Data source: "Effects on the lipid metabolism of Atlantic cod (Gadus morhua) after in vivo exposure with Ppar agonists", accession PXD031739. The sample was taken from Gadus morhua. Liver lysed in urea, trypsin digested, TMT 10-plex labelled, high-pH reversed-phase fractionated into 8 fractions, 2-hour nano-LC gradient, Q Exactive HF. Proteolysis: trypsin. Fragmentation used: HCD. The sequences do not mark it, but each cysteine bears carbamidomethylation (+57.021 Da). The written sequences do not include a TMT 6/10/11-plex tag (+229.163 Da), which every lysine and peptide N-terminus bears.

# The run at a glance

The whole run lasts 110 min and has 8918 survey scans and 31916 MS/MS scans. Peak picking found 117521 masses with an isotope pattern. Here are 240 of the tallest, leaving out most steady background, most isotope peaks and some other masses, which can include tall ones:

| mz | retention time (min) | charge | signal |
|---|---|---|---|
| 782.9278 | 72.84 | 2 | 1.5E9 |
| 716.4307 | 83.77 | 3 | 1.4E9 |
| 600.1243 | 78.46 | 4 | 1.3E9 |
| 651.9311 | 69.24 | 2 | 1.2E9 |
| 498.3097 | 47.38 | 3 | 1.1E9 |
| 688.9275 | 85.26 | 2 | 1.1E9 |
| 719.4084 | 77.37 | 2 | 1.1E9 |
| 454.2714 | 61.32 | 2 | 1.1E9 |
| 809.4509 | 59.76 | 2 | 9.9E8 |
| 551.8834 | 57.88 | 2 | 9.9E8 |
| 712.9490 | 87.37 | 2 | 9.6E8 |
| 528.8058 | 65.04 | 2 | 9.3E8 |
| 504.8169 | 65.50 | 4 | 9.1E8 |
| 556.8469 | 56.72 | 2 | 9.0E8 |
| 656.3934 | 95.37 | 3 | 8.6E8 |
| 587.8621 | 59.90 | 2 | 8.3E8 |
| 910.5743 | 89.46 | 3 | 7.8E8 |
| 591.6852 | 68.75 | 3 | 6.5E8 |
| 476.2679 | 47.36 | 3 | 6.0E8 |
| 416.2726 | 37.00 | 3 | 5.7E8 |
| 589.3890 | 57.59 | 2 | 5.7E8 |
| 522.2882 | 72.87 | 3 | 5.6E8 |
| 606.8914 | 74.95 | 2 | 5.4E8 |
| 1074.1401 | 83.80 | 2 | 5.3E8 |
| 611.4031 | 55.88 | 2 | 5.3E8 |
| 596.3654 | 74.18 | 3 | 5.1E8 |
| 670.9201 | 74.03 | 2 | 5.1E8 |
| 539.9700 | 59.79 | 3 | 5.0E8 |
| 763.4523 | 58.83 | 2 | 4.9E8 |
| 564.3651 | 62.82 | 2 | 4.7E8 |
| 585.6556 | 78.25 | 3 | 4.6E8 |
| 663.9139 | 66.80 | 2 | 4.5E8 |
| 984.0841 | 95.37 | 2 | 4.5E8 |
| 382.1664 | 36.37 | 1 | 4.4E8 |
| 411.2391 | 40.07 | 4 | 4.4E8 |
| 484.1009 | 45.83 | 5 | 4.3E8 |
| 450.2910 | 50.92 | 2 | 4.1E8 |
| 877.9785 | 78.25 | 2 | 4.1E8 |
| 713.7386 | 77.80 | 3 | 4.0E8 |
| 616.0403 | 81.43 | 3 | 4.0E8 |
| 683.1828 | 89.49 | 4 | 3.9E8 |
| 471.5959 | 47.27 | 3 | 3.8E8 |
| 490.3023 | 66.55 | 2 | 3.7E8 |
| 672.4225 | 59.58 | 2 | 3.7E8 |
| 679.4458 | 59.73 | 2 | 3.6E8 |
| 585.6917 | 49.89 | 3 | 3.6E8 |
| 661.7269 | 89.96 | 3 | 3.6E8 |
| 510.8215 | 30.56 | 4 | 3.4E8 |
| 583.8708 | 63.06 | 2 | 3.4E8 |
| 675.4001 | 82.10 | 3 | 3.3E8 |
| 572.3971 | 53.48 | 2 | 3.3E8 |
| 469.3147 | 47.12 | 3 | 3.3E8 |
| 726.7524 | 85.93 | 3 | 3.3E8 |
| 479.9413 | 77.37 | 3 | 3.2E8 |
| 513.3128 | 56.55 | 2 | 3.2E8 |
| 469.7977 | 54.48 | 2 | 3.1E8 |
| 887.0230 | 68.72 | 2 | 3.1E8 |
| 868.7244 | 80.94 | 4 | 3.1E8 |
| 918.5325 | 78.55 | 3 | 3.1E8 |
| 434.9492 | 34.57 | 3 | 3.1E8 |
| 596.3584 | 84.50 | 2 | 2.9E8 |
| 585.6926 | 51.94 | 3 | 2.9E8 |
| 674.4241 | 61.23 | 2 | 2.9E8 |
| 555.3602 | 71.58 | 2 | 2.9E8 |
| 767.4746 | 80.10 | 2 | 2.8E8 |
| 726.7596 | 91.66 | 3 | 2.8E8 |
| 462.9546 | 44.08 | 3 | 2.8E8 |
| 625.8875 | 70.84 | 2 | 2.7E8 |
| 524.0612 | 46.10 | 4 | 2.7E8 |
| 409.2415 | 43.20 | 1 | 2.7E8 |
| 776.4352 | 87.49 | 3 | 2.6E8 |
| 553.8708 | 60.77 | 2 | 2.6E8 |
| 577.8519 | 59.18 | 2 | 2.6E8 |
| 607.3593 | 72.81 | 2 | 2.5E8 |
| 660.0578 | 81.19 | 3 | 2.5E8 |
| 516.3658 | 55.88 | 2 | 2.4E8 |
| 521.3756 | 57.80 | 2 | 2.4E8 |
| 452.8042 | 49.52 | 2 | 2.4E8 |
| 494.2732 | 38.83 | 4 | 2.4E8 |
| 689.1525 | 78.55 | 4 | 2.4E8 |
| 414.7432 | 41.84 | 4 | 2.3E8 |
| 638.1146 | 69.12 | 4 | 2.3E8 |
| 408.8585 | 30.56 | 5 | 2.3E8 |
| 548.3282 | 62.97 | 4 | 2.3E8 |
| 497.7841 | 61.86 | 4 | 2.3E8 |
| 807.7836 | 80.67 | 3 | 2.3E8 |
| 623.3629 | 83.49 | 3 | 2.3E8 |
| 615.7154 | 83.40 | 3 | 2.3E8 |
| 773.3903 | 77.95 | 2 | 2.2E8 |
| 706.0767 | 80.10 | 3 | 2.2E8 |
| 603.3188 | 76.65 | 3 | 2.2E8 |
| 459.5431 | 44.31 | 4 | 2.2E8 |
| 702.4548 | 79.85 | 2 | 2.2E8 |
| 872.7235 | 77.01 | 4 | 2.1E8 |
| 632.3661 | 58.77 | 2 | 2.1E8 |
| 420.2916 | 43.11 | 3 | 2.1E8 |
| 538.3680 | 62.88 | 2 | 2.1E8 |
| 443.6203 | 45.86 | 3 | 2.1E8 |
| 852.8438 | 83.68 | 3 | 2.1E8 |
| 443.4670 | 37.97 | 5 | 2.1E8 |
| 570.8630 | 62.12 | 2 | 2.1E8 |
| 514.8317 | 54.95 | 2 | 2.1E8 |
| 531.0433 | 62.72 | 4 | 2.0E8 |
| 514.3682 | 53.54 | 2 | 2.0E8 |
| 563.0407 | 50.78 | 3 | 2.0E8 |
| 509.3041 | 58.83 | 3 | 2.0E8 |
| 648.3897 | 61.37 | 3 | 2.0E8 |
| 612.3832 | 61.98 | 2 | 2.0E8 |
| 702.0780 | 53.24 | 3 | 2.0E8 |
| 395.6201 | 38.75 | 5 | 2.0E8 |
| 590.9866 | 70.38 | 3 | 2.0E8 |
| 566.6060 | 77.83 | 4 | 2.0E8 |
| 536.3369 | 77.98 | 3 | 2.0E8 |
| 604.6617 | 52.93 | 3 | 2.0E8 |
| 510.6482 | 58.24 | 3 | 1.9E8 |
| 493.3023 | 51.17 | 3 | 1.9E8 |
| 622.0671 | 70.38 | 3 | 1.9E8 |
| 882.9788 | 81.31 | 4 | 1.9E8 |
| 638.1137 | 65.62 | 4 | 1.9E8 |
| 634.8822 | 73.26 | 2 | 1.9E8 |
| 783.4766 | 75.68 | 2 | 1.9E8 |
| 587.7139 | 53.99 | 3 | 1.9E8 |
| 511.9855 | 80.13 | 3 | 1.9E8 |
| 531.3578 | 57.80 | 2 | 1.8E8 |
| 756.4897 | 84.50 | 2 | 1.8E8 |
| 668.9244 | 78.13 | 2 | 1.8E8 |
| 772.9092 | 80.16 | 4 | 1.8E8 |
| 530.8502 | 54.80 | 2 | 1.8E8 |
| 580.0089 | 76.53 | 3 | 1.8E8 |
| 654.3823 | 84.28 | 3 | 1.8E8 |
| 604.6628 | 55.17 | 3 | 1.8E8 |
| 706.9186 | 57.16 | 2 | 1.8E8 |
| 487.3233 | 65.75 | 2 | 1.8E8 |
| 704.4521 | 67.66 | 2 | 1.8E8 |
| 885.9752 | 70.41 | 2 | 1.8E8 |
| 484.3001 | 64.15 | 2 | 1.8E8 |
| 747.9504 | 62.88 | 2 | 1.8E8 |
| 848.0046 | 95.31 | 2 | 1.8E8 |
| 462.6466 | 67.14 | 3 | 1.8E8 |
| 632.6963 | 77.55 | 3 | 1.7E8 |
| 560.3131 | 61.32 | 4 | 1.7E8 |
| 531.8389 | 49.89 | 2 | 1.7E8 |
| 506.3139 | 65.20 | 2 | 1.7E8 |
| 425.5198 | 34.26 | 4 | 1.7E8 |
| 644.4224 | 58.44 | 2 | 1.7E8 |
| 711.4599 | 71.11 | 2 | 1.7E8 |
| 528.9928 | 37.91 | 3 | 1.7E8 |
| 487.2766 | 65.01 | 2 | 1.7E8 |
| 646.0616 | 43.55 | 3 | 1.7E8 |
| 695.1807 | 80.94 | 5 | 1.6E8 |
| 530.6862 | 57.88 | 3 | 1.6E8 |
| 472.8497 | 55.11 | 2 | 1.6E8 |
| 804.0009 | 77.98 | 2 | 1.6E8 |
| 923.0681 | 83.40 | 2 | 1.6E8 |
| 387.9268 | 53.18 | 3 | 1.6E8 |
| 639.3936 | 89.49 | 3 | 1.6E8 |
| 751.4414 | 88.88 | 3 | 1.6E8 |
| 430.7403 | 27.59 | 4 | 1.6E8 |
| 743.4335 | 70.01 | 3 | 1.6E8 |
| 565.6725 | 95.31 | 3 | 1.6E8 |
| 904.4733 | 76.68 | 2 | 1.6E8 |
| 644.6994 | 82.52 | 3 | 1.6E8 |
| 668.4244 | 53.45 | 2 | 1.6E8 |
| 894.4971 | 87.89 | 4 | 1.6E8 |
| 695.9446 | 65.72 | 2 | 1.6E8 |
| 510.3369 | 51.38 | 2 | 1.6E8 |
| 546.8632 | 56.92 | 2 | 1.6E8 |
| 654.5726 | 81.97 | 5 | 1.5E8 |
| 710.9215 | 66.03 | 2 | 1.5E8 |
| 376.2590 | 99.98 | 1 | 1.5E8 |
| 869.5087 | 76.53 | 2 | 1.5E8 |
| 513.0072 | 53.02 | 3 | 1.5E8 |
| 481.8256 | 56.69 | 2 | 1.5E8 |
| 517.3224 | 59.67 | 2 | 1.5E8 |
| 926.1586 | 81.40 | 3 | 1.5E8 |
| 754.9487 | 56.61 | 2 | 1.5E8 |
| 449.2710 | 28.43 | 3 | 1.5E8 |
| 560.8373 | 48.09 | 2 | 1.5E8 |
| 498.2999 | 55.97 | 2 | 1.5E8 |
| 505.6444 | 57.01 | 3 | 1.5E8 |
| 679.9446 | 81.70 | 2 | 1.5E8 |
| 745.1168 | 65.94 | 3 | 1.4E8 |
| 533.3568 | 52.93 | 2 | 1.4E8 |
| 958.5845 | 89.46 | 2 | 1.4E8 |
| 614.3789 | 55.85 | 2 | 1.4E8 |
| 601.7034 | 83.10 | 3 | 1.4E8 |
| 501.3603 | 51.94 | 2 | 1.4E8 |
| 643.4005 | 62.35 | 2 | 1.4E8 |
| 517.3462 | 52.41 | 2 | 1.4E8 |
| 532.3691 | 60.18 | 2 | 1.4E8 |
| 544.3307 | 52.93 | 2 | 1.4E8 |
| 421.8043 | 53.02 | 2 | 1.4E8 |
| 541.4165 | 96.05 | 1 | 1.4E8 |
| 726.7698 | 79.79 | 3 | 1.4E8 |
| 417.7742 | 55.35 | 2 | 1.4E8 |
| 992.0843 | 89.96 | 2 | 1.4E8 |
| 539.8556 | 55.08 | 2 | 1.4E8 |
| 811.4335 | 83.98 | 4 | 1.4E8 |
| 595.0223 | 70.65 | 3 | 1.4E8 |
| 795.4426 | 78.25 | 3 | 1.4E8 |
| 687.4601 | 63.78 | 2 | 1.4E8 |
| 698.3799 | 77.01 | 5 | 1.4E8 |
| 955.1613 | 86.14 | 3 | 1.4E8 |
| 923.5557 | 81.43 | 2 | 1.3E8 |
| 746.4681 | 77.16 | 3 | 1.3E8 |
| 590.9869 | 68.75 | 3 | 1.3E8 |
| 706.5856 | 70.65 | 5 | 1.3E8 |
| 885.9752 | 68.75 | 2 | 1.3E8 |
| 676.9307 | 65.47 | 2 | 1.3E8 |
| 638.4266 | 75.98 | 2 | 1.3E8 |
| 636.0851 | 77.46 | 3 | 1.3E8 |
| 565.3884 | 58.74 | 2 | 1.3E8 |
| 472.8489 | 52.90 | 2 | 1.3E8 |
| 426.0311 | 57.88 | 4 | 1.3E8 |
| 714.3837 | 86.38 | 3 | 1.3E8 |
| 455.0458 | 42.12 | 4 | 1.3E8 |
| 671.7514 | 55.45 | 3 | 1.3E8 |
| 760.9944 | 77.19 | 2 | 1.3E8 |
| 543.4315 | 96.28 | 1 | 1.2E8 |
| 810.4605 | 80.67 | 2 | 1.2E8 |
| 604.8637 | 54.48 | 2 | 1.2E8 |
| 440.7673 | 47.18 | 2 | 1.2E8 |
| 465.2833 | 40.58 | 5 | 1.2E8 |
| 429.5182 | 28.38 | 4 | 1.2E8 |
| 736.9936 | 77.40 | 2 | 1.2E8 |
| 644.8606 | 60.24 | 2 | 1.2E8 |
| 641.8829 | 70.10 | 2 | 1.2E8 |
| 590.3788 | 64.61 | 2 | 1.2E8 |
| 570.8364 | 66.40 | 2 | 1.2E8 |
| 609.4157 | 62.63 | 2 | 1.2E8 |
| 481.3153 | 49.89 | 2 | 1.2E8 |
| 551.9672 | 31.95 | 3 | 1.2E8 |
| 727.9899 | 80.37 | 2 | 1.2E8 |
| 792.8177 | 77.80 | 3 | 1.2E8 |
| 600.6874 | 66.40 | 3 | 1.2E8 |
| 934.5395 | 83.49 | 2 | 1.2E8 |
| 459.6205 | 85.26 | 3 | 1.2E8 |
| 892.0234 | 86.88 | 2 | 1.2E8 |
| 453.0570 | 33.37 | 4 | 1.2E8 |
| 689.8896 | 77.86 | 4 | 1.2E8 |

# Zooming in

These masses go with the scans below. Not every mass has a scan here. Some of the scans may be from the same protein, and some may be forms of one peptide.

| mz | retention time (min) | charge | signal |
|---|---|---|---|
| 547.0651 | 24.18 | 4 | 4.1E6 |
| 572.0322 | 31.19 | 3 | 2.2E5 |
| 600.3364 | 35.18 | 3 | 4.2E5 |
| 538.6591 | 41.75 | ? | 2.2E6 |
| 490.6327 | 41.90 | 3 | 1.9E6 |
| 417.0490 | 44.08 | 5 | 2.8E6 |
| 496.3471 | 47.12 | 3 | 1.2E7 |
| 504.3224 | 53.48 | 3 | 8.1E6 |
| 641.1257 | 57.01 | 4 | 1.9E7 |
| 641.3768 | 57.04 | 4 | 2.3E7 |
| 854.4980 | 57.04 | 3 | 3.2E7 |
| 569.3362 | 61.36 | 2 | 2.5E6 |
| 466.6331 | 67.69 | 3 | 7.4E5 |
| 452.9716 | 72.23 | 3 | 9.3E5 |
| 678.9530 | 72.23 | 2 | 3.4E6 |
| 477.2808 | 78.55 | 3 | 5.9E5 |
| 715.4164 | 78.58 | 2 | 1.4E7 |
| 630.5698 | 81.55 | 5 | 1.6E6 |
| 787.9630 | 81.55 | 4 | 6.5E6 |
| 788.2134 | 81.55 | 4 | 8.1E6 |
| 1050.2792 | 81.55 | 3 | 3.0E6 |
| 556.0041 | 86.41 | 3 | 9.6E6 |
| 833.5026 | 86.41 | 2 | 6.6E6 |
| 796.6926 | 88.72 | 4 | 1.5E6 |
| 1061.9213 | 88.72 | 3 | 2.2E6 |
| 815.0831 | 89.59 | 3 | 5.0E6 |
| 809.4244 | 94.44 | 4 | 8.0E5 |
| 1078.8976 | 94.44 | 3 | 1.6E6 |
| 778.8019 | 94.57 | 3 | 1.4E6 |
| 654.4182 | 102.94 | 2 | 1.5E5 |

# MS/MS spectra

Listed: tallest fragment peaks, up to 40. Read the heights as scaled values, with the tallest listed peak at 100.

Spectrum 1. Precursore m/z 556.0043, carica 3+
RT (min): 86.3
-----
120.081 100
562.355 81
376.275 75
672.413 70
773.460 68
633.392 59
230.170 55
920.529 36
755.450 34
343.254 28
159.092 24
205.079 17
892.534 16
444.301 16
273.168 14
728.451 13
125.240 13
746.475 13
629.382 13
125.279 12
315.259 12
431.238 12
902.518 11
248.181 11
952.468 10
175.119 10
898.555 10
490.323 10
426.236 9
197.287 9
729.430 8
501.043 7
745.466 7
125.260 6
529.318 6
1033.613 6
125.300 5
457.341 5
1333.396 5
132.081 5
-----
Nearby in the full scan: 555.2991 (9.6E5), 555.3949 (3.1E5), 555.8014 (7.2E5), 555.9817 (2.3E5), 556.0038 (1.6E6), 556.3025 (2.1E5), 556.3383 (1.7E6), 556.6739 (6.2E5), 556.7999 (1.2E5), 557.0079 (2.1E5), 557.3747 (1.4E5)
Sequences that fit:
1) ITLDTFLAWK (high, 99%)
What each peak is:
-----
120.081 100 [imm F]
562.355 81 [y2]
376.275 75 [y1]
672.413 70 [b4]
773.460 68 [b5]
633.392 59 [y3]
230.170 55 [intact tag]
920.529 36 [b6]
755.450 34 [b5-H2O]
343.254 28 [b1]
159.092 24 [imm W]
205.079 17 [?]
892.534 16 [a6]
444.301 16 [b2]
273.168 14 [y2-NH3++]
728.451 13 [?]
125.240 13 [?]
746.475 13 [y4]
629.382 13 [?]
125.279 12 [?]
315.259 12 [a1]
431.238 12 [?]
902.518 11 [b6-H2O]
248.181 11 [?]
952.468 10 [?]
175.119 10 [?]
898.555 10 [?]
490.323 10 [?]
426.236 9 [?]
197.287 9 [?]
729.430 8 [?]
501.043 7 [?]
745.466 7 [a5]
125.260 6 [?]
529.318 6 [?]
1033.613 6 [b7]
125.300 5 [?]
457.341 5 [?]
1333.396 5 [?]
132.081 5 [?]
-----

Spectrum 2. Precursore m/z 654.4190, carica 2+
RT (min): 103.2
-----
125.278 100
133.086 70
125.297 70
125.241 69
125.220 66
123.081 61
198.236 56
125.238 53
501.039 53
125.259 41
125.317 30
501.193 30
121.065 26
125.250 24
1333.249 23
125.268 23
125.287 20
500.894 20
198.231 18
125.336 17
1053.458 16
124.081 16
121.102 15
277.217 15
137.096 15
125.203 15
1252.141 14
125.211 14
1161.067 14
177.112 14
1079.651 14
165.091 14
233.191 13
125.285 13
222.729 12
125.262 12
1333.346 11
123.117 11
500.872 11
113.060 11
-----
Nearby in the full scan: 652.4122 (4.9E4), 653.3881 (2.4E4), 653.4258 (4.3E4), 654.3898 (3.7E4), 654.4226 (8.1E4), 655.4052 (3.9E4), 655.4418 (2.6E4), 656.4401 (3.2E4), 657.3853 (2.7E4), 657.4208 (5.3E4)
Sequences that fit: unidentified

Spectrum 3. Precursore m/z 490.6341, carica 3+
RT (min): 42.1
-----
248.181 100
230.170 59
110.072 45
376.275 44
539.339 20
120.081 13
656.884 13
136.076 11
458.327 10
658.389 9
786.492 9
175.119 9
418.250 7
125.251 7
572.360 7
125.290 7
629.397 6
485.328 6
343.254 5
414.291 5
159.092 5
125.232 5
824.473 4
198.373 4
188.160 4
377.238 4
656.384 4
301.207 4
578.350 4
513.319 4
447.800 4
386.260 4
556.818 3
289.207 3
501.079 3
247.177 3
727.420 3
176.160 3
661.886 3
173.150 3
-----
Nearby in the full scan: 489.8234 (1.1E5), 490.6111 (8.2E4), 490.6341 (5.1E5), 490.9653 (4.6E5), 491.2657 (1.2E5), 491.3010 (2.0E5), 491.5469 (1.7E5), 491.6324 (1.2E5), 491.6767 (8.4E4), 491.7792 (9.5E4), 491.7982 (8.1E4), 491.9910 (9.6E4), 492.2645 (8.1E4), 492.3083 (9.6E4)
Sequences that fit:
1) FLRPSTYK (fairly high, 90%)
What each peak is:
-----
248.181 100 [?]
230.170 59 [intact tag]
110.072 45 [?]
376.275 44 [y1]
539.339 20 [y2]
120.081 13 [imm F]
656.884 13 [?]
136.076 11 [imm Y]
458.327 10 [?]
658.389 9 [?]
786.492 9 [?]
175.119 9 [?]
418.250 7 [?]
125.251 7 [?]
572.360 7 [?]
125.290 7 [?]
629.397 6 [b3-NH3]
485.328 6 [?]
343.254 5 [?]
414.291 5 [?]
159.092 5 [?]
125.232 5 [?]
824.473 4 [y5]
198.373 4 [?]
188.160 4 [?]
377.238 4 [b1]
656.384 4 [?]
301.207 4 [?]
578.350 4 [?]
513.319 4 [?]
447.800 4 [?]
386.260 4 [?]
556.818 3 [?]
289.207 3 [?]
501.079 3 [?]
247.177 3 [?]
727.420 3 [y4]
176.160 3 [?]
661.886 3 [?]
173.150 3 [?]
-----

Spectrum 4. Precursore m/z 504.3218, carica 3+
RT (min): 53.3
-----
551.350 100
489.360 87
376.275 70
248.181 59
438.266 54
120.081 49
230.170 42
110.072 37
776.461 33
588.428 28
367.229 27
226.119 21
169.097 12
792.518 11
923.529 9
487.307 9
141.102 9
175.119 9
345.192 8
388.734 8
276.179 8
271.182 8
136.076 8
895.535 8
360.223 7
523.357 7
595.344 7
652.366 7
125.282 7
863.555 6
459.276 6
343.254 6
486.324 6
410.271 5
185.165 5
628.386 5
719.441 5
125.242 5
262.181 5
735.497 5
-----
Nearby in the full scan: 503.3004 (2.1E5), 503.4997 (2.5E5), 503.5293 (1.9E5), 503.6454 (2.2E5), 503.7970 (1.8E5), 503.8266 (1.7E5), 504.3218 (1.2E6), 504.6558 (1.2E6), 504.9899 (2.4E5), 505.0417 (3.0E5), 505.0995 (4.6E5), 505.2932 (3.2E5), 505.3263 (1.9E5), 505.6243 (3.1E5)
Sequences that fit:
1) HALPAGFVLK (high, 99%)
What each peak is:
-----
551.350 100 [b3]
489.360 87 [y2]
376.275 70 [y1]
248.181 59 [?]
438.266 54 [b2]
120.081 49 [imm F]
230.170 42 [intact tag]
110.072 37 [imm H]
776.461 33 [b6]
588.428 28 [y3]
367.229 27 [b1]
226.119 21 [int(PAG)]
169.097 12 [int(PA)]
792.518 11 [y5]
923.529 9 [b7]
487.307 9 [?]
141.102 9 [int(PA-CO)]
175.119 9 [?]
345.192 8 [?]
388.734 8 [b6++]
276.179 8 [b3++]
271.182 8 [?]
136.076 8 [?]
895.535 8 [a7]
360.223 7 [b5++]
523.357 7 [a3]
595.344 7 [?]
652.366 7 [?]
125.282 7 [?]
863.555 6 [y6]
459.276 6 [?]
343.254 6 [?]
486.324 6 [?]
410.271 5 [a2]
185.165 5 [?]
628.386 5 [?]
719.441 5 [b5]
125.242 5 [?]
262.181 5 [?]
735.497 5 [y4]
-----

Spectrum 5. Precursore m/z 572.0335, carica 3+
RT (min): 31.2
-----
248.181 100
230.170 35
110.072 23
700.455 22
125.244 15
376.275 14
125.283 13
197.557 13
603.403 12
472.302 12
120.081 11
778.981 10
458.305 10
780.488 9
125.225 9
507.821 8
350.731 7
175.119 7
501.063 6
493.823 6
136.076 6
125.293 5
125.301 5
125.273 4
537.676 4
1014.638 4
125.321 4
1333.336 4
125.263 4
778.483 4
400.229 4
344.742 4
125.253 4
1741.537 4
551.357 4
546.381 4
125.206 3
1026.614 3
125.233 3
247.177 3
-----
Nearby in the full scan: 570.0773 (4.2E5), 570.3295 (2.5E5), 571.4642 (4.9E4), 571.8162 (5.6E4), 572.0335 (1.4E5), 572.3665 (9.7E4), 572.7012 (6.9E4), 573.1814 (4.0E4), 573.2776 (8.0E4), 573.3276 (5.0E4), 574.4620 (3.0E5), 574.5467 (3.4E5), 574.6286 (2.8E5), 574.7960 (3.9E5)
Sequences that fit:
1) KTPGTAPGGLK (high, 99%)
What each peak is:
-----
248.181 100 [?]
230.170 35 [intact tag]
110.072 23 [?]
700.455 22 [y5]
125.244 15 [?]
376.275 14 [y1]
125.283 13 [?]
197.557 13 [?]
603.403 12 [y4]
472.302 12 [b5++]
120.081 11 [?]
778.981 10 [?]
458.305 10 [?]
780.488 9 [?]
125.225 9 [?]
507.821 8 [b6++]
350.731 7 [y5++]
175.119 7 [?]
501.063 6 [?]
493.823 6 [?]
136.076 6 [?]
125.293 5 [?]
125.301 5 [?]
125.273 4 [?]
537.676 4 [?]
1014.638 4 [b6]
125.321 4 [?]
1333.336 4 [?]
125.263 4 [?]
778.483 4 [?]
400.229 4 [?]
344.742 4 [b2++]
125.253 4 [?]
1741.537 4 [?]
551.357 4 [?]
546.381 4 [y3]
125.206 3 [?]
1026.614 3 [y9]
125.233 3 [?]
247.177 3 [?]
-----

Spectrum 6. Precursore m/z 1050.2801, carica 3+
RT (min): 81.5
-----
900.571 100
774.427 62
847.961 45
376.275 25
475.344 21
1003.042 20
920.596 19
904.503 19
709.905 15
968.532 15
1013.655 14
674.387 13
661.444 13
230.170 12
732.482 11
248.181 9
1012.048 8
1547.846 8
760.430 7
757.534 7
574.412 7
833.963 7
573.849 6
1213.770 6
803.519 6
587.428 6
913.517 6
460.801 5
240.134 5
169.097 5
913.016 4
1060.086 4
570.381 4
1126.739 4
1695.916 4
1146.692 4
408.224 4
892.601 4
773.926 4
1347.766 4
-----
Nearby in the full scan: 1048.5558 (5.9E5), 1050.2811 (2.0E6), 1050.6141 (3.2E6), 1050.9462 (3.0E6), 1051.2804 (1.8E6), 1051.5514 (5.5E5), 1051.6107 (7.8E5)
Sequences that fit:
1) KGLYPESNAEFLQSLIPAASVVK (high, 99%)
What each peak is:
-----
900.571 100 [y7]
774.427 62 [b10++]
847.961 45 [b11++]
376.275 25 [y1]
475.344 21 [y2]
1003.042 20 [b14-H2O++]
920.596 19 [b4]
904.503 19 [b12++]
709.905 15 [b9++]
968.532 15 [b13++]
1013.655 14 [y8]
674.387 13 [b8++]
661.444 13 [y4]
230.170 12 [intact tag]
732.482 11 [y5]
248.181 9 [?]
1012.048 8 [b14++]
1547.846 8 [b10]
760.430 7 [?]
757.534 7 [b3]
574.412 7 [y3]
833.963 7 [?]
573.849 6 [b6++]
1213.770 6 [y10]
803.519 6 [y6]
587.428 6 [b1]
913.517 6 [?]
460.801 5 [b4++]
240.134 5 [int(PAA)]
169.097 5 [int(PA)]
913.016 4 [?]
1060.086 4 [b15-NH3++]
570.381 4 [?]
1126.739 4 [y9]
1695.916 4 [?]
1146.692 4 [b6]
408.224 4 [?]
892.601 4 [a4]
773.926 4 [?]
1347.766 4 [b8]
-----

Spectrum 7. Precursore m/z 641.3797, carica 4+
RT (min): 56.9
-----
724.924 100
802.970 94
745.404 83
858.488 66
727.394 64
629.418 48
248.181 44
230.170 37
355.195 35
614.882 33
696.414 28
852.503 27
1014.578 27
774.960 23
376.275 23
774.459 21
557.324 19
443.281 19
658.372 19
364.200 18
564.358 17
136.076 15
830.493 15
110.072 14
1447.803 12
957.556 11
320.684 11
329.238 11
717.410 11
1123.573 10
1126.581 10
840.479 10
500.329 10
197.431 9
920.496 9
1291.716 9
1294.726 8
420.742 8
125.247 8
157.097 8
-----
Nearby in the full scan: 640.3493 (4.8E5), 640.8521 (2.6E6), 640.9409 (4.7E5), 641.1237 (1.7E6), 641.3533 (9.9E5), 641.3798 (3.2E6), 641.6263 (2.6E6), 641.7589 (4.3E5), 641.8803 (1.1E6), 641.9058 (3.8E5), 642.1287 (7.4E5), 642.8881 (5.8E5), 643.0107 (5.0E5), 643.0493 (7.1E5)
Sequences that fit:
1) VNNTSLVGVGYTQTLRPGVK picked at isotope +1 (high, 99%)
What each peak is:
-----
724.924 100 [y11++]
802.970 94 [y13++]
745.404 83 [b5]
858.488 66 [b6]
727.394 64 [b5-H2O]
629.418 48 [y4]
248.181 44 [?]
230.170 37 [intact tag]
355.195 35 [?]
614.882 33 [y9++]
696.414 28 [y10++]
852.503 27 [y14++]
1014.578 27 [b8]
774.960 23 [y12++ isotope]
376.275 23 [y1]
774.459 21 [y12++]
557.324 19 [b3]
443.281 19 [b2]
658.372 19 [b4]
364.200 18 [?]
564.358 17 [y8++]
136.076 15 [imm Y]
830.493 15 [a6]
110.072 14 [?]
1447.803 12 [?]
957.556 11 [b7]
320.684 11 [?]
329.238 11 [b1]
717.410 11 [a5]
1123.573 10 [?]
1126.581 10 [?]
840.479 10 [b6-H2O]
500.329 10 [y7++]
197.431 9 [?]
920.496 9 [?]
1291.716 9 [?]
1294.726 8 [?]
420.742 8 [?]
125.247 8 [?]
157.097 8 [int(VG)]
-----

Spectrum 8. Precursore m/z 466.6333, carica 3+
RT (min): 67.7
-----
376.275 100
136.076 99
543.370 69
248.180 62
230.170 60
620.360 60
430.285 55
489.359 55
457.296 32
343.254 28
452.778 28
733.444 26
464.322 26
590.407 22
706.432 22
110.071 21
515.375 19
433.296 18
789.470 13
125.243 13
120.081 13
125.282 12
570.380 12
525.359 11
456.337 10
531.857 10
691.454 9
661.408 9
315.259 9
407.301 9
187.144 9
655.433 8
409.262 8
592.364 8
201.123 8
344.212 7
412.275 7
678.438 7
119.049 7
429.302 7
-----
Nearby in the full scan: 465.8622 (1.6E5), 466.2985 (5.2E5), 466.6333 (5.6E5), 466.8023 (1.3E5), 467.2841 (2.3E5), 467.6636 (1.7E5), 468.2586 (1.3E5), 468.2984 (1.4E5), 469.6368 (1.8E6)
Sequences that fit: unidentified

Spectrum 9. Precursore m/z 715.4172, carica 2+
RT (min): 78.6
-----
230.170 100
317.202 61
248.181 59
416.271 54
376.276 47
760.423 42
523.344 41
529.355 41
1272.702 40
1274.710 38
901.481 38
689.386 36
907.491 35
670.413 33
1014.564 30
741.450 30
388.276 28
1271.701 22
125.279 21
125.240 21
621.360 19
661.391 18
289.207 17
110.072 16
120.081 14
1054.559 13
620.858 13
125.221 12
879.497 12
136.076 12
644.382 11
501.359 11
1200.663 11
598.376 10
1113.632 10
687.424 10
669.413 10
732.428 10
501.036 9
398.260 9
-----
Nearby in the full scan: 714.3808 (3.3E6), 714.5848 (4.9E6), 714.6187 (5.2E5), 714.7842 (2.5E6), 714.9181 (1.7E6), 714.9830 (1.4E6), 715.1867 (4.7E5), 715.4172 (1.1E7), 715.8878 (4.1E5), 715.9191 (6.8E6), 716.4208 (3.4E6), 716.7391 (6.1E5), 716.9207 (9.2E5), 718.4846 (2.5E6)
Sequences that fit:
1) SVLCAFFK (high, 99%)
What each peak is:
-----
230.170 100 [intact tag]
317.202 61 [b1]
248.181 59 [?]
416.271 54 [b2]
376.276 47 [y1]
760.423 42 [b5]
523.344 41 [y2]
529.355 41 [b3]
1272.702 40 [?]
1274.710 38 [?]
901.481 38 [y5]
689.386 36 [b4]
907.491 35 [b6]
670.413 33 [y3]
1014.564 30 [y6]
741.450 30 [y4]
388.276 28 [a2]
1271.701 22 [?]
125.279 21 [?]
125.240 21 [?]
621.360 19 [?]
661.391 18 [a4]
289.207 17 [a1]
110.072 16 [?]
120.081 14 [imm F]
1054.559 13 [b7]
620.858 13 [?]
125.221 12 [?]
879.497 12 [a6]
136.076 12 [?]
644.382 11 [?]
501.359 11 [a3]
1200.663 11 [?]
598.376 10 [?]
1113.632 10 [y7]
687.424 10 [?]
669.413 10 [?]
732.428 10 [a5]
501.036 9 [?]
398.260 9 [b2-H2O]
-----

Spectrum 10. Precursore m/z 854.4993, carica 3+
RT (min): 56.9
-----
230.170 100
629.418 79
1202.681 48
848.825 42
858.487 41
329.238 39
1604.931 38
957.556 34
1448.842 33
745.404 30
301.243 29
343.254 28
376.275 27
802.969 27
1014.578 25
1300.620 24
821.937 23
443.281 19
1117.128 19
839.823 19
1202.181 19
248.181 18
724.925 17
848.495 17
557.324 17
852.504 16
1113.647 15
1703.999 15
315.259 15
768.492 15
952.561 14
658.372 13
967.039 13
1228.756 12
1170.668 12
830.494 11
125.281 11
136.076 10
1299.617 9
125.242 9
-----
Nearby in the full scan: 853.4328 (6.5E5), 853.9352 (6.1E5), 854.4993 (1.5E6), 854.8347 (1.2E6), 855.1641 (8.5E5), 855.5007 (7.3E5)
Sequences that fit:
1) VNNTSLVGVGYTQTLRPGVK (high, 99%)
What each peak is:
-----
230.170 100 [intact tag]
629.418 79 [y4]
1202.681 48 [?]
848.825 42 [precursor-NH3+++]
858.487 41 [b6]
329.238 39 [b1]
1604.931 38 [y13]
957.556 34 [b7]
1448.842 33 [y11]
745.404 30 [b5]
301.243 29 [a1]
343.254 28 [?]
376.275 27 [y1]
802.969 27 [y13++]
1014.578 25 [b8]
1300.620 24 [?]
821.937 23 [?]
443.281 19 [b2]
1117.128 19 [y19++]
839.823 19 [?]
1202.181 19 [?]
248.181 18 [?]
724.925 17 [y11++]
848.495 17 [precursor-H2O+++]
557.324 17 [b3]
852.504 16 [y14++]
1113.647 15 [b9]
1703.999 15 [y14]
315.259 15 [?]
768.492 15 [y5-NH3]
952.561 14 [y16++]
658.372 13 [b4]
967.039 13 [b16++]
1228.756 12 [y9]
1170.668 12 [b10]
830.494 11 [a6]
125.281 11 [?]
136.076 10 [imm Y]
1299.617 9 [?]
125.242 9 [?]
-----

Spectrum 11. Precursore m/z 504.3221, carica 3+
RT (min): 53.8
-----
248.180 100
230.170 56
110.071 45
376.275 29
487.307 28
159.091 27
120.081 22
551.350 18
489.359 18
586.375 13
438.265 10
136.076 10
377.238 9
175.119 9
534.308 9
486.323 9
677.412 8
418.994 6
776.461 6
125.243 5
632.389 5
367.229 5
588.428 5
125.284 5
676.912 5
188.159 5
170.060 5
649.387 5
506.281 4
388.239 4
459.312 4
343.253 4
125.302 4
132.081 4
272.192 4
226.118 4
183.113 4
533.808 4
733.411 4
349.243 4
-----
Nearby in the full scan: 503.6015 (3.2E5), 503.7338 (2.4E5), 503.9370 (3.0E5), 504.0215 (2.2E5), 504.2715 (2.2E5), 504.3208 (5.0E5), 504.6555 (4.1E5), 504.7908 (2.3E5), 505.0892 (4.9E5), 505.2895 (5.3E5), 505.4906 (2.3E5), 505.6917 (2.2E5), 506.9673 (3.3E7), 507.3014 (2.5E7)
Same precursor as scan 4. Shared peaks include scan 4's b1, b2, b3, b6, y1, y2 and y3.
Sequences that fit:
1) HALPAGFVLK (high, 99%)
What each peak is:
-----
248.180 100 [?]
230.170 56 [intact tag]
110.071 45 [imm H]
376.275 29 [y1]
487.307 28 [?]
159.091 27 [?]
120.081 22 [imm F]
551.350 18 [b3]
489.359 18 [y2]
586.375 13 [?]
438.265 10 [b2]
136.076 10 [?]
377.238 9 [?]
175.119 9 [?]
534.308 9 [?]
486.323 9 [?]
677.412 8 [?]
418.994 6 [?]
776.461 6 [b6]
125.243 5 [?]
632.389 5 [?]
367.229 5 [b1]
588.428 5 [y3]
125.284 5 [?]
676.912 5 [?]
188.159 5 [?]
170.060 5 [?]
649.387 5 [?]
506.281 4 [?]
388.239 4 [?]
459.312 4 [?]
343.253 4 [?]
125.302 4 [?]
132.081 4 [?]
272.192 4 [?]
226.118 4 [int(PAG)]
183.113 4 [?]
533.808 4 [?]
733.411 4 [?]
349.243 4 [?]
-----

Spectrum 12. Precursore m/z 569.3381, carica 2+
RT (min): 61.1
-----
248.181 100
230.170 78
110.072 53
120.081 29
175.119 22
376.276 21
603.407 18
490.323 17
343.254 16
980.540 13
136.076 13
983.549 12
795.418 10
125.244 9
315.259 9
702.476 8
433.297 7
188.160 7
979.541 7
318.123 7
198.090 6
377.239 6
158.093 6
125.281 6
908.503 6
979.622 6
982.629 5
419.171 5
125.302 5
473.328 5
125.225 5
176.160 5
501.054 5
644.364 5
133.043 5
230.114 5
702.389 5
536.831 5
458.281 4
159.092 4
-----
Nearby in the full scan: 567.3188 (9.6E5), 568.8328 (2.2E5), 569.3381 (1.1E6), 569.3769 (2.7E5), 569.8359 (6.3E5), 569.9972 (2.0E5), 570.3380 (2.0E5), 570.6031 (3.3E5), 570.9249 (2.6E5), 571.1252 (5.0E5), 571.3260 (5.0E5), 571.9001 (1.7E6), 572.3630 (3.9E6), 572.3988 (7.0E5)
Sequences that fit:
1) LFIVTCR (high, 99%)
What each peak is:
-----
248.181 100 [?]
230.170 78 [intact tag]
110.072 53 [?]
120.081 29 [imm F]
175.119 22 [y1]
376.276 21 [?]
603.407 18 [b3]
490.323 17 [b2]
343.254 16 [b1]
980.540 13 [?]
136.076 13 [?]
983.549 12 [?]
795.418 10 [y6]
125.244 9 [?]
315.259 9 [a1]
702.476 8 [b4]
433.297 7 [?]
188.160 7 [?]
979.541 7 [?]
318.123 7 [y2-NH3]
198.090 6 [?]
377.239 6 [?]
158.093 6 [y1-NH3]
125.281 6 [?]
908.503 6 [?]
979.622 6 [?]
982.629 5 [?]
419.171 5 [y3-NH3]
125.302 5 [?]
473.328 5 [?]
125.225 5 [?]
176.160 5 [?]
501.054 5 [?]
644.364 5 [?]
133.043 5 [imm C(cam)]
230.114 5 [?]
702.389 5 [?]
536.831 5 [?]
458.281 4 [?]
159.092 4 [?]
-----

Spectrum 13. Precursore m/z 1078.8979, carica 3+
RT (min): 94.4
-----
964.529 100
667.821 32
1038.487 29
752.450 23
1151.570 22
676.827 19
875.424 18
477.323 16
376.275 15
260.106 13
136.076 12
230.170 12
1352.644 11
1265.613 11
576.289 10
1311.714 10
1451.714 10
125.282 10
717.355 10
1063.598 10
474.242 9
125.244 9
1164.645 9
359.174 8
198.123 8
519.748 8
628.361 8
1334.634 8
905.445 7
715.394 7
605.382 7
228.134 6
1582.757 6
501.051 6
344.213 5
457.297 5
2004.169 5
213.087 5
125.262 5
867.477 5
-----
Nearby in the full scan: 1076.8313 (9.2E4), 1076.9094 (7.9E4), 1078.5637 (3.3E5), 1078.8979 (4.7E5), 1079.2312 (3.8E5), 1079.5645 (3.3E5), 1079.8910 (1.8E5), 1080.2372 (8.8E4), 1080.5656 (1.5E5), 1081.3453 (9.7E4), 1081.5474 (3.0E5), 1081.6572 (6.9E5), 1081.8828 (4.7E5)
Sequences that fit:
1) NLGNSCYLNSVMQVLFTVPDFQTK picked at isotope +1 (high, 99%)
What each peak is:
-----
964.529 100 [y6]
667.821 32 [?]
1038.487 29 [b7]
752.450 23 [y4]
1151.570 22 [b8]
676.827 19 [?]
875.424 18 [b6]
477.323 16 [y2]
376.275 15 [y1]
260.106 13 [int(MQ)]
136.076 12 [imm Y]
230.170 12 [intact tag]
1352.644 11 [b10]
1265.613 11 [b9]
576.289 10 [?]
1311.714 10 [y9]
1451.714 10 [b11]
125.282 10 [?]
717.355 10 [?]
1063.598 10 [y7]
474.242 9 [?]
125.244 9 [?]
1164.645 9 [y8]
359.174 8 [int(VMQ)]
198.123 8 [?]
519.748 8 [?]
628.361 8 [b4]
1334.634 8 [b10-H2O]
905.445 7 [?]
715.394 7 [b5]
605.382 7 [y3]
228.134 6 [int(LN)]
1582.757 6 [b12]
501.051 6 [?]
344.213 5 [b1]
457.297 5 [b2]
2004.169 5 [?]
213.087 5 [int(PD)]
125.262 5 [?]
867.477 5 [y5]
-----

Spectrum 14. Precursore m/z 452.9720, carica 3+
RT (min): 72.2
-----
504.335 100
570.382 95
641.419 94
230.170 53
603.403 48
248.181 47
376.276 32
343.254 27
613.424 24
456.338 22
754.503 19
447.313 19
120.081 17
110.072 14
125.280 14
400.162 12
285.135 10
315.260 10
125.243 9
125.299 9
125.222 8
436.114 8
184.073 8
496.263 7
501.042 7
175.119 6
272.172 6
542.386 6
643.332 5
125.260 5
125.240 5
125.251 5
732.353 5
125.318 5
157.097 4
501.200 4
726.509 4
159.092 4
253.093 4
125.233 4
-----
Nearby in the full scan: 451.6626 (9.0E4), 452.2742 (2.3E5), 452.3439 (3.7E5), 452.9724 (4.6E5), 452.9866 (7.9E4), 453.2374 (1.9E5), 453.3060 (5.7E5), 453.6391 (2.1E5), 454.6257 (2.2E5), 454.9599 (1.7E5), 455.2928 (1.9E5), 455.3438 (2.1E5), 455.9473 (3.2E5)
Sequences that fit:
1) ILNAIVGAK (high, 99%)
What each peak is:
-----
504.335 100 [y3]
570.382 95 [b3]
641.419 94 [b4]
230.170 53 [intact tag]
603.403 48 [y4]
248.181 47 [?]
376.276 32 [y1]
343.254 27 [b1]
613.424 24 [a4]
456.338 22 [b2]
754.503 19 [b5]
447.313 19 [y2]
120.081 17 [?]
110.072 14 [?]
125.280 14 [?]
400.162 12 [?]
285.135 10 [?]
315.260 10 [a1]
125.243 9 [?]
125.299 9 [?]
125.222 8 [?]
436.114 8 [?]
184.073 8 [?]
496.263 7 [?]
501.042 7 [?]
175.119 6 [?]
272.172 6 [?]
542.386 6 [a3]
643.332 5 [?]
125.260 5 [?]
125.240 5 [?]
125.251 5 [?]
732.353 5 [?]
125.318 5 [?]
157.097 4 [int(VG)]
501.200 4 [?]
726.509 4 [a5]
159.092 4 [?]
253.093 4 [?]
125.233 4 [?]
-----

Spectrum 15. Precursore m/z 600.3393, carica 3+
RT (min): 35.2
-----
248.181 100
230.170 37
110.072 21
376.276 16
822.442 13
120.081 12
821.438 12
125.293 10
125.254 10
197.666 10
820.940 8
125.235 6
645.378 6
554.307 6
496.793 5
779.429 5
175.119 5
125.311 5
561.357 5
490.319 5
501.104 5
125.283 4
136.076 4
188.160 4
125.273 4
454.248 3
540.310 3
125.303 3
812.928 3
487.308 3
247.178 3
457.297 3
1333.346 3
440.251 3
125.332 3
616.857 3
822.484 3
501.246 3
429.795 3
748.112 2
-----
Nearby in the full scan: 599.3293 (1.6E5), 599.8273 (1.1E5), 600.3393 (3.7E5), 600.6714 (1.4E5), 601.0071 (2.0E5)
Sequences that fit:
1) KCCLSMANK (fairly high, 90%)
What each peak is:
-----
248.181 100 [?]
230.170 37 [intact tag]
110.072 21 [?]
376.276 16 [y1]
822.442 13 [?]
120.081 12 [?]
821.438 12 [?]
125.293 10 [?]
125.254 10 [?]
197.666 10 [?]
820.940 8 [?]
125.235 6 [?]
645.378 6 [?]
554.307 6 [b5++]
496.793 5 [?]
779.429 5 [y5]
175.119 5 [?]
125.311 5 [?]
561.357 5 [y3]
490.319 5 [y2]
501.104 5 [?]
125.283 4 [?]
136.076 4 [?]
188.160 4 [?]
125.273 4 [?]
454.248 3 [b3++]
540.310 3 [?]
125.303 3 [?]
812.928 3 [?]
487.308 3 [?]
247.178 3 [?]
457.297 3 [?]
1333.346 3 [?]
440.251 3 [?]
125.332 3 [?]
616.857 3 [?]
822.484 3 [?]
501.246 3 [?]
429.795 3 [?]
748.112 2 [?]
-----

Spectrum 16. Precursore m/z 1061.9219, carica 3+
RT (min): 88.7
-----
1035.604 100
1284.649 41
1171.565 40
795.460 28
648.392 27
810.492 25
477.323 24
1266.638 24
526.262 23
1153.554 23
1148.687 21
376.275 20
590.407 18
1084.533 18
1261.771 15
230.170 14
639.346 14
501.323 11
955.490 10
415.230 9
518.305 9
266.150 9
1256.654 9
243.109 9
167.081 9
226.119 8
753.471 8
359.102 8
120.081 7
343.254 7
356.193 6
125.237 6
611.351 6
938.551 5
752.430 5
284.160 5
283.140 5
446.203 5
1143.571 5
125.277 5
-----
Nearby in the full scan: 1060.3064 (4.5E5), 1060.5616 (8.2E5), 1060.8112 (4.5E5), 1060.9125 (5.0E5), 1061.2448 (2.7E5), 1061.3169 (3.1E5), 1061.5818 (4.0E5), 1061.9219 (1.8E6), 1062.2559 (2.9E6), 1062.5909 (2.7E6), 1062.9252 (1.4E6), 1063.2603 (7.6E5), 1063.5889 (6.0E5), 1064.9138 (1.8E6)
Sequences that fit:
1) ISAFFCESLPSVGGQIILPQGYLTK (high, 99%)
What each peak is:
-----
1035.604 100 [y7]
1284.649 41 [b9]
1171.565 40 [b8]
795.460 28 [b5]
648.392 27 [b4]
810.492 25 [y5]
477.323 24 [y2]
1266.638 24 [b9-H2O]
526.262 23 [int(PSVGGQ)]
1153.554 23 [b8-H2O]
1148.687 21 [y8]
376.275 20 [y1]
590.407 18 [y3]
1084.533 18 [b7]
1261.771 15 [y9]
230.170 14 [intact tag]
639.346 14 [?]
501.323 11 [b3]
955.490 10 [b6]
415.230 9 [?]
518.305 9 [y7++]
266.150 9 [int(PSV-H2O)]
1256.654 9 [a9]
243.109 9 [int(GGQ)]
167.081 9 [?]
226.119 8 [int(PQ)]
753.471 8 [y4]
359.102 8 [?]
120.081 7 [imm F]
343.254 7 [b1]
356.193 6 [int(GGQI)]
125.237 6 [?]
611.351 6 [?]
938.551 5 [y6]
752.430 5 [?]
284.160 5 [int(PSV)]
283.140 5 [int(PQG)]
446.203 5 [int(PQGY)]
1143.571 5 [a8]
125.277 5 [?]
-----

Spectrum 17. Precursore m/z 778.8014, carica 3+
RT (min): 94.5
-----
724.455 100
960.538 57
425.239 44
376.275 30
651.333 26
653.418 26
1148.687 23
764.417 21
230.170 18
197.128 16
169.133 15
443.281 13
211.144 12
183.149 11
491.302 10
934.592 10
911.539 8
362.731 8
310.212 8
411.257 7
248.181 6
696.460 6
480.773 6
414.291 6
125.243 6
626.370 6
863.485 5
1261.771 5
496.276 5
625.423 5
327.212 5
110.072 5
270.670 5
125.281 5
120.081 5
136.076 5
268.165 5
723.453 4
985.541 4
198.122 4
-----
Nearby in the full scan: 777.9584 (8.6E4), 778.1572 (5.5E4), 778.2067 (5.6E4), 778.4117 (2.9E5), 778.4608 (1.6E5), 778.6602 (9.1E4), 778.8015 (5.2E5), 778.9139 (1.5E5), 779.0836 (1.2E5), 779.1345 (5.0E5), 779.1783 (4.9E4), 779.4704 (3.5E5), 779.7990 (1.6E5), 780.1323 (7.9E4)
Sequences that fit:
1) VNPLAPLVDLLPVICDK (high, 99%)
What each peak is:
-----
724.455 100 [b5]
960.538 57 [y6]
425.239 44 [int(PLVD)]
376.275 30 [y1]
651.333 26 [y3]
653.418 26 [b4]
1148.687 23 [b9]
764.417 21 [y4]
230.170 18 [intact tag]
197.128 16 [int(PV)]
169.133 15 [int(PV-CO)]
443.281 13 [b2]
211.144 12 [int(PL)]
183.149 11 [int(PL-CO)]
491.302 10 [y2]
934.592 10 [b7]
911.539 8 [?]
362.731 8 [?]
310.212 8 [int(PLV)]
411.257 7 [?]
248.181 6 [?]
696.460 6 [a5]
480.773 6 [y6++]
414.291 6 [?]
125.243 6 [?]
626.370 6 [?]
863.485 5 [y5]
1261.771 5 [b10]
496.276 5 [?]
625.423 5 [a4]
327.212 5 [?]
110.072 5 [?]
270.670 5 [?]
125.281 5 [?]
120.081 5 [?]
136.076 5 [?]
268.165 5 [?]
723.453 4 [?]
985.541 4 [?]
198.122 4 [?]
-----

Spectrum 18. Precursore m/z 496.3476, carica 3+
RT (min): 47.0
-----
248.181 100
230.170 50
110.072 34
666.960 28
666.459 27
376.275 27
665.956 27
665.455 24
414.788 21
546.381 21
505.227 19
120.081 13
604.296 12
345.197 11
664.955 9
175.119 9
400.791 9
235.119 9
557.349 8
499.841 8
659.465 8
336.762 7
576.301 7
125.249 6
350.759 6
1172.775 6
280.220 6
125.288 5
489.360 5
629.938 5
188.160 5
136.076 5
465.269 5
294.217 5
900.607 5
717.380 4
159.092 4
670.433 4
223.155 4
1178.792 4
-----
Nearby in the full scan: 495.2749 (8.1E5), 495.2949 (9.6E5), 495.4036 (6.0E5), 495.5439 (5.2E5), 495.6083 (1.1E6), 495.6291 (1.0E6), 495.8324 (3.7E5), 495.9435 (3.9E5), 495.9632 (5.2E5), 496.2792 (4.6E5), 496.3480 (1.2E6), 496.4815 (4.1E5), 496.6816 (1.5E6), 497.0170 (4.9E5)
Sequences that fit:
1) KLQIGIK (high, 98%)
What each peak is:
-----
248.181 100 [?]
230.170 50 [intact tag]
110.072 34 [?]
666.960 28 [?]
666.459 27 [?]
376.275 27 [y1]
665.956 27 [?]
665.455 24 [?]
414.788 21 [b3++]
546.381 21 [y3]
505.227 19 [?]
120.081 13 [?]
604.296 12 [?]
345.197 11 [?]
664.955 9 [?]
175.119 9 [?]
400.791 9 [?]
235.119 9 [?]
557.349 8 [?]
499.841 8 [b5++]
659.465 8 [y4]
336.762 7 [?]
576.301 7 [?]
125.249 6 [?]
350.759 6 [b2++]
1172.775 6 [?]
280.220 6 [?]
125.288 5 [?]
489.360 5 [y2]
629.938 5 [?]
188.160 5 [?]
136.076 5 [?]
465.269 5 [?]
294.217 5 [b1++]
900.607 5 [y6]
717.380 4 [?]
159.092 4 [?]
670.433 4 [?]
223.155 4 [?]
1178.792 4 [?]
-----

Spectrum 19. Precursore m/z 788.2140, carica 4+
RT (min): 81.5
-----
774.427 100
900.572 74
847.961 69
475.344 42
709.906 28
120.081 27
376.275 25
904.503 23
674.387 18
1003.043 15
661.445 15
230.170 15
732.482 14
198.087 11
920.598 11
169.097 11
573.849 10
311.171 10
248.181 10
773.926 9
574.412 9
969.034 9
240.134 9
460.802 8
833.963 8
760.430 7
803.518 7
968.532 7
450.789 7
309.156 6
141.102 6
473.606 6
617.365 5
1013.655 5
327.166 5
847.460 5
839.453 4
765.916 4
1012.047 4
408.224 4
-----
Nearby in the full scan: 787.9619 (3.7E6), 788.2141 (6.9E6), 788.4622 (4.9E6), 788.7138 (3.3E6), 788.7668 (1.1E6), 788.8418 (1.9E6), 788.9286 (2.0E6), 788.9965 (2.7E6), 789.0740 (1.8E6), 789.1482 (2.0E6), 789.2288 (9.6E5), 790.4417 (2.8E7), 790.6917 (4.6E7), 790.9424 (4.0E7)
Sequences that fit:
1) KGLYPESNAEFLQSLIPAASVVK picked at isotope +1 (high, 99%)
What each peak is:
-----
774.427 100 [b10++]
900.572 74 [y7]
847.961 69 [b11++]
475.344 42 [y2]
709.906 28 [b9++]
120.081 27 [imm F]
376.275 25 [y1]
904.503 23 [b12++]
674.387 18 [b8++]
1003.043 15 [b14-H2O++]
661.445 15 [y4]
230.170 15 [intact tag]
732.482 14 [y5]
198.087 11 [?]
920.598 11 [b4]
169.097 11 [int(PA)]
573.849 10 [b6++]
311.171 10 [?]
248.181 10 [?]
773.926 9 [?]
574.412 9 [y3]
969.034 9 [b13++ isotope]
240.134 9 [int(PAA)]
460.802 8 [b4++]
833.963 8 [?]
760.430 7 [?]
803.518 7 [y6]
968.532 7 [b13++]
450.789 7 [y7++]
309.156 6 [?]
141.102 6 [int(PA-CO)]
473.606 6 [?]
617.365 5 [b7++]
1013.655 5 [y8]
327.166 5 [int(PAAS)]
847.460 5 [?]
839.453 4 [b11-NH3++]
765.916 4 [b10-NH3++]
1012.047 4 [b14++]
408.224 4 [?]
-----

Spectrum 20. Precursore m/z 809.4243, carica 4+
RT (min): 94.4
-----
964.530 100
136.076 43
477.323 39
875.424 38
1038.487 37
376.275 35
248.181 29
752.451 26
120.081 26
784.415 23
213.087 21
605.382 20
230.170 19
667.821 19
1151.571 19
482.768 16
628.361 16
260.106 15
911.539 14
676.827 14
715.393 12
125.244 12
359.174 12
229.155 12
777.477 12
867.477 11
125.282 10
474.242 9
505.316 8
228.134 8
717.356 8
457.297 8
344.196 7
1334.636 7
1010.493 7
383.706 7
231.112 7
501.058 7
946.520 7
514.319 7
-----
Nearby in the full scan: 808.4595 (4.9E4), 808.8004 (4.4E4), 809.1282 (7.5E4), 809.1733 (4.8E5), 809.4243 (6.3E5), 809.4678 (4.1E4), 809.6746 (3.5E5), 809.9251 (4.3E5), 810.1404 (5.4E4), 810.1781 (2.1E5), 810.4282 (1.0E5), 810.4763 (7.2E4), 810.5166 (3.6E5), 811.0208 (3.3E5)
Sequences that fit:
1) NLGNSCYLNSVMQVLFTVPDFQTK picked at isotope +1 (high, 98%)
What each peak is:
-----
964.530 100 [y6]
136.076 43 [imm Y]
477.323 39 [y2]
875.424 38 [b6]
1038.487 37 [b7]
376.275 35 [y1]
248.181 29 [?]
752.451 26 [y4]
120.081 26 [imm F]
784.415 23 [?]
213.087 21 [int(PD)]
605.382 20 [y3]
230.170 19 [intact tag]
667.821 19 [?]
1151.571 19 [b8]
482.768 16 [y6++]
628.361 16 [b4]
260.106 15 [int(MQ)]
911.539 14 [?]
676.827 14 [?]
715.393 12 [b5]
125.244 12 [?]
359.174 12 [int(VMQ)]
229.155 12 [?]
777.477 12 [?]
867.477 11 [y5]
125.282 10 [?]
474.242 9 [?]
505.316 8 [?]
228.134 8 [int(LN)]
717.356 8 [?]
457.297 8 [b2]
344.196 7 [?]
1334.636 7 [b10-H2O]
1010.493 7 [a7]
383.706 7 [?]
231.112 7 [?]
501.058 7 [?]
946.520 7 [y6-H2O]
514.319 7 [b3]
-----

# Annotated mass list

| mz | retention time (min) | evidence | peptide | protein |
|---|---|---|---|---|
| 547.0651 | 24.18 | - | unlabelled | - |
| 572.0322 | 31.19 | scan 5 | KTPGTAPGGLK | Cordon-bleu WH2 repeat protein (A0A8C5A218) |
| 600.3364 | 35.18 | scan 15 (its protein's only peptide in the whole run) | KCCLSMANK | FHL1 (rests on one peptide) |
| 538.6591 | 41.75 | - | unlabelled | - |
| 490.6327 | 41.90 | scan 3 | FLRPSTYK | Metalloreductase STEAP4-like (A0A8C5B5V3) |
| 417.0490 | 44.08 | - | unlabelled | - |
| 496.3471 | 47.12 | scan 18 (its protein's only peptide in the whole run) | KLQIGIK | peptidylprolyl isomerase (A0A8C4ZZ30) (rests on one peptide) |
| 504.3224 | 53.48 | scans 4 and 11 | HALPAGFVLK | ZC3H15 |
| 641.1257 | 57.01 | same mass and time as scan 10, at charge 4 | VNNTSLVGVGYTQTLRPGVK | VDAC2 |
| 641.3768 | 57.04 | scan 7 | VNNTSLVGVGYTQTLRPGVK picked at isotope +1 | VDAC2 |
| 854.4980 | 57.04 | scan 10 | VNNTSLVGVGYTQTLRPGVK | VDAC2 |
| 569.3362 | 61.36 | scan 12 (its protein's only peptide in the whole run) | LFIVTCR | rbm45 (rests on one peptide) |
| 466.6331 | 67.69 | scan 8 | unlabelled | - |
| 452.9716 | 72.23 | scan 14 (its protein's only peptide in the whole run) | ILNAIVGAK | Cytochrome b-c1 complex subunit 10 (A0A8C5CH40) (rests on one peptide) |
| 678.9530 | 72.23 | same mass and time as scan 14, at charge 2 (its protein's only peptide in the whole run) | ILNAIVGAK | Cytochrome b-c1 complex subunit 10 (A0A8C5CH40) (rests on one peptide) |
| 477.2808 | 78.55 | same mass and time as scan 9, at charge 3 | SVLCAFFK | ZC3H15 |
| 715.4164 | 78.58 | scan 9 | SVLCAFFK | ZC3H15 |
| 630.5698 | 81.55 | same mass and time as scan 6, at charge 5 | KGLYPESNAEFLQSLIPAASVVK | Metalloreductase STEAP4-like (A0A8C5B5V3) |
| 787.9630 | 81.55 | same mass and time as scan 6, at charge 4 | KGLYPESNAEFLQSLIPAASVVK | Metalloreductase STEAP4-like (A0A8C5B5V3) |
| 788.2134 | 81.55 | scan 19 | KGLYPESNAEFLQSLIPAASVVK picked at isotope +1 | Metalloreductase STEAP4-like (A0A8C5B5V3) |
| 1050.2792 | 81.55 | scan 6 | KGLYPESNAEFLQSLIPAASVVK | Metalloreductase STEAP4-like (A0A8C5B5V3) |
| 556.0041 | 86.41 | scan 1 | ITLDTFLAWK | ZC3H15 |
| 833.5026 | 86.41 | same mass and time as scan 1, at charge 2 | ITLDTFLAWK | ZC3H15 |
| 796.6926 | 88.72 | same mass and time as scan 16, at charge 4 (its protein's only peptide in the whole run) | ISAFFCESLPSVGGQIILPQGYLTK | phykpl (rests on one peptide) |
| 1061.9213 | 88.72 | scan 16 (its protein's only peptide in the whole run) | ISAFFCESLPSVGGQIILPQGYLTK | phykpl (rests on one peptide) |
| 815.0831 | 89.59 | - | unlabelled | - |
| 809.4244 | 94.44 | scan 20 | NLGNSCYLNSVMQVLFTVPDFQTK picked at isotope +1 | usp5 |
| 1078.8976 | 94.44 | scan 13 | NLGNSCYLNSVMQVLFTVPDFQTK picked at isotope +1 | usp5 |
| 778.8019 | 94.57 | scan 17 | VNPLAPLVDLLPVICDK | Cordon-bleu WH2 repeat protein (A0A8C5A218) |
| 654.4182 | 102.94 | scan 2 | unlabelled | - |

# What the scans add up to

- Scans 1, 4, 9 and 11: 3 peptides of Zinc finger CCCH domain-containing protein 15 (ZC3H15, A0A8C5F406). These scans cover residues 98-105, 205-214 and 247-256 of its 429 residues.
- Scans 3, 6 and 19: 2 peptides of Metalloreductase STEAP4-like (LOC115553679, A0A8C5B5V3). These scans cover residues 111-133 and 407-414 of its 469 residues.
- Scans 5 and 17: 2 peptides of Cordon-bleu WH2 repeat protein (A0A8C5A218). These scans cover residues 108-124 and 823-833 of its 873 residues.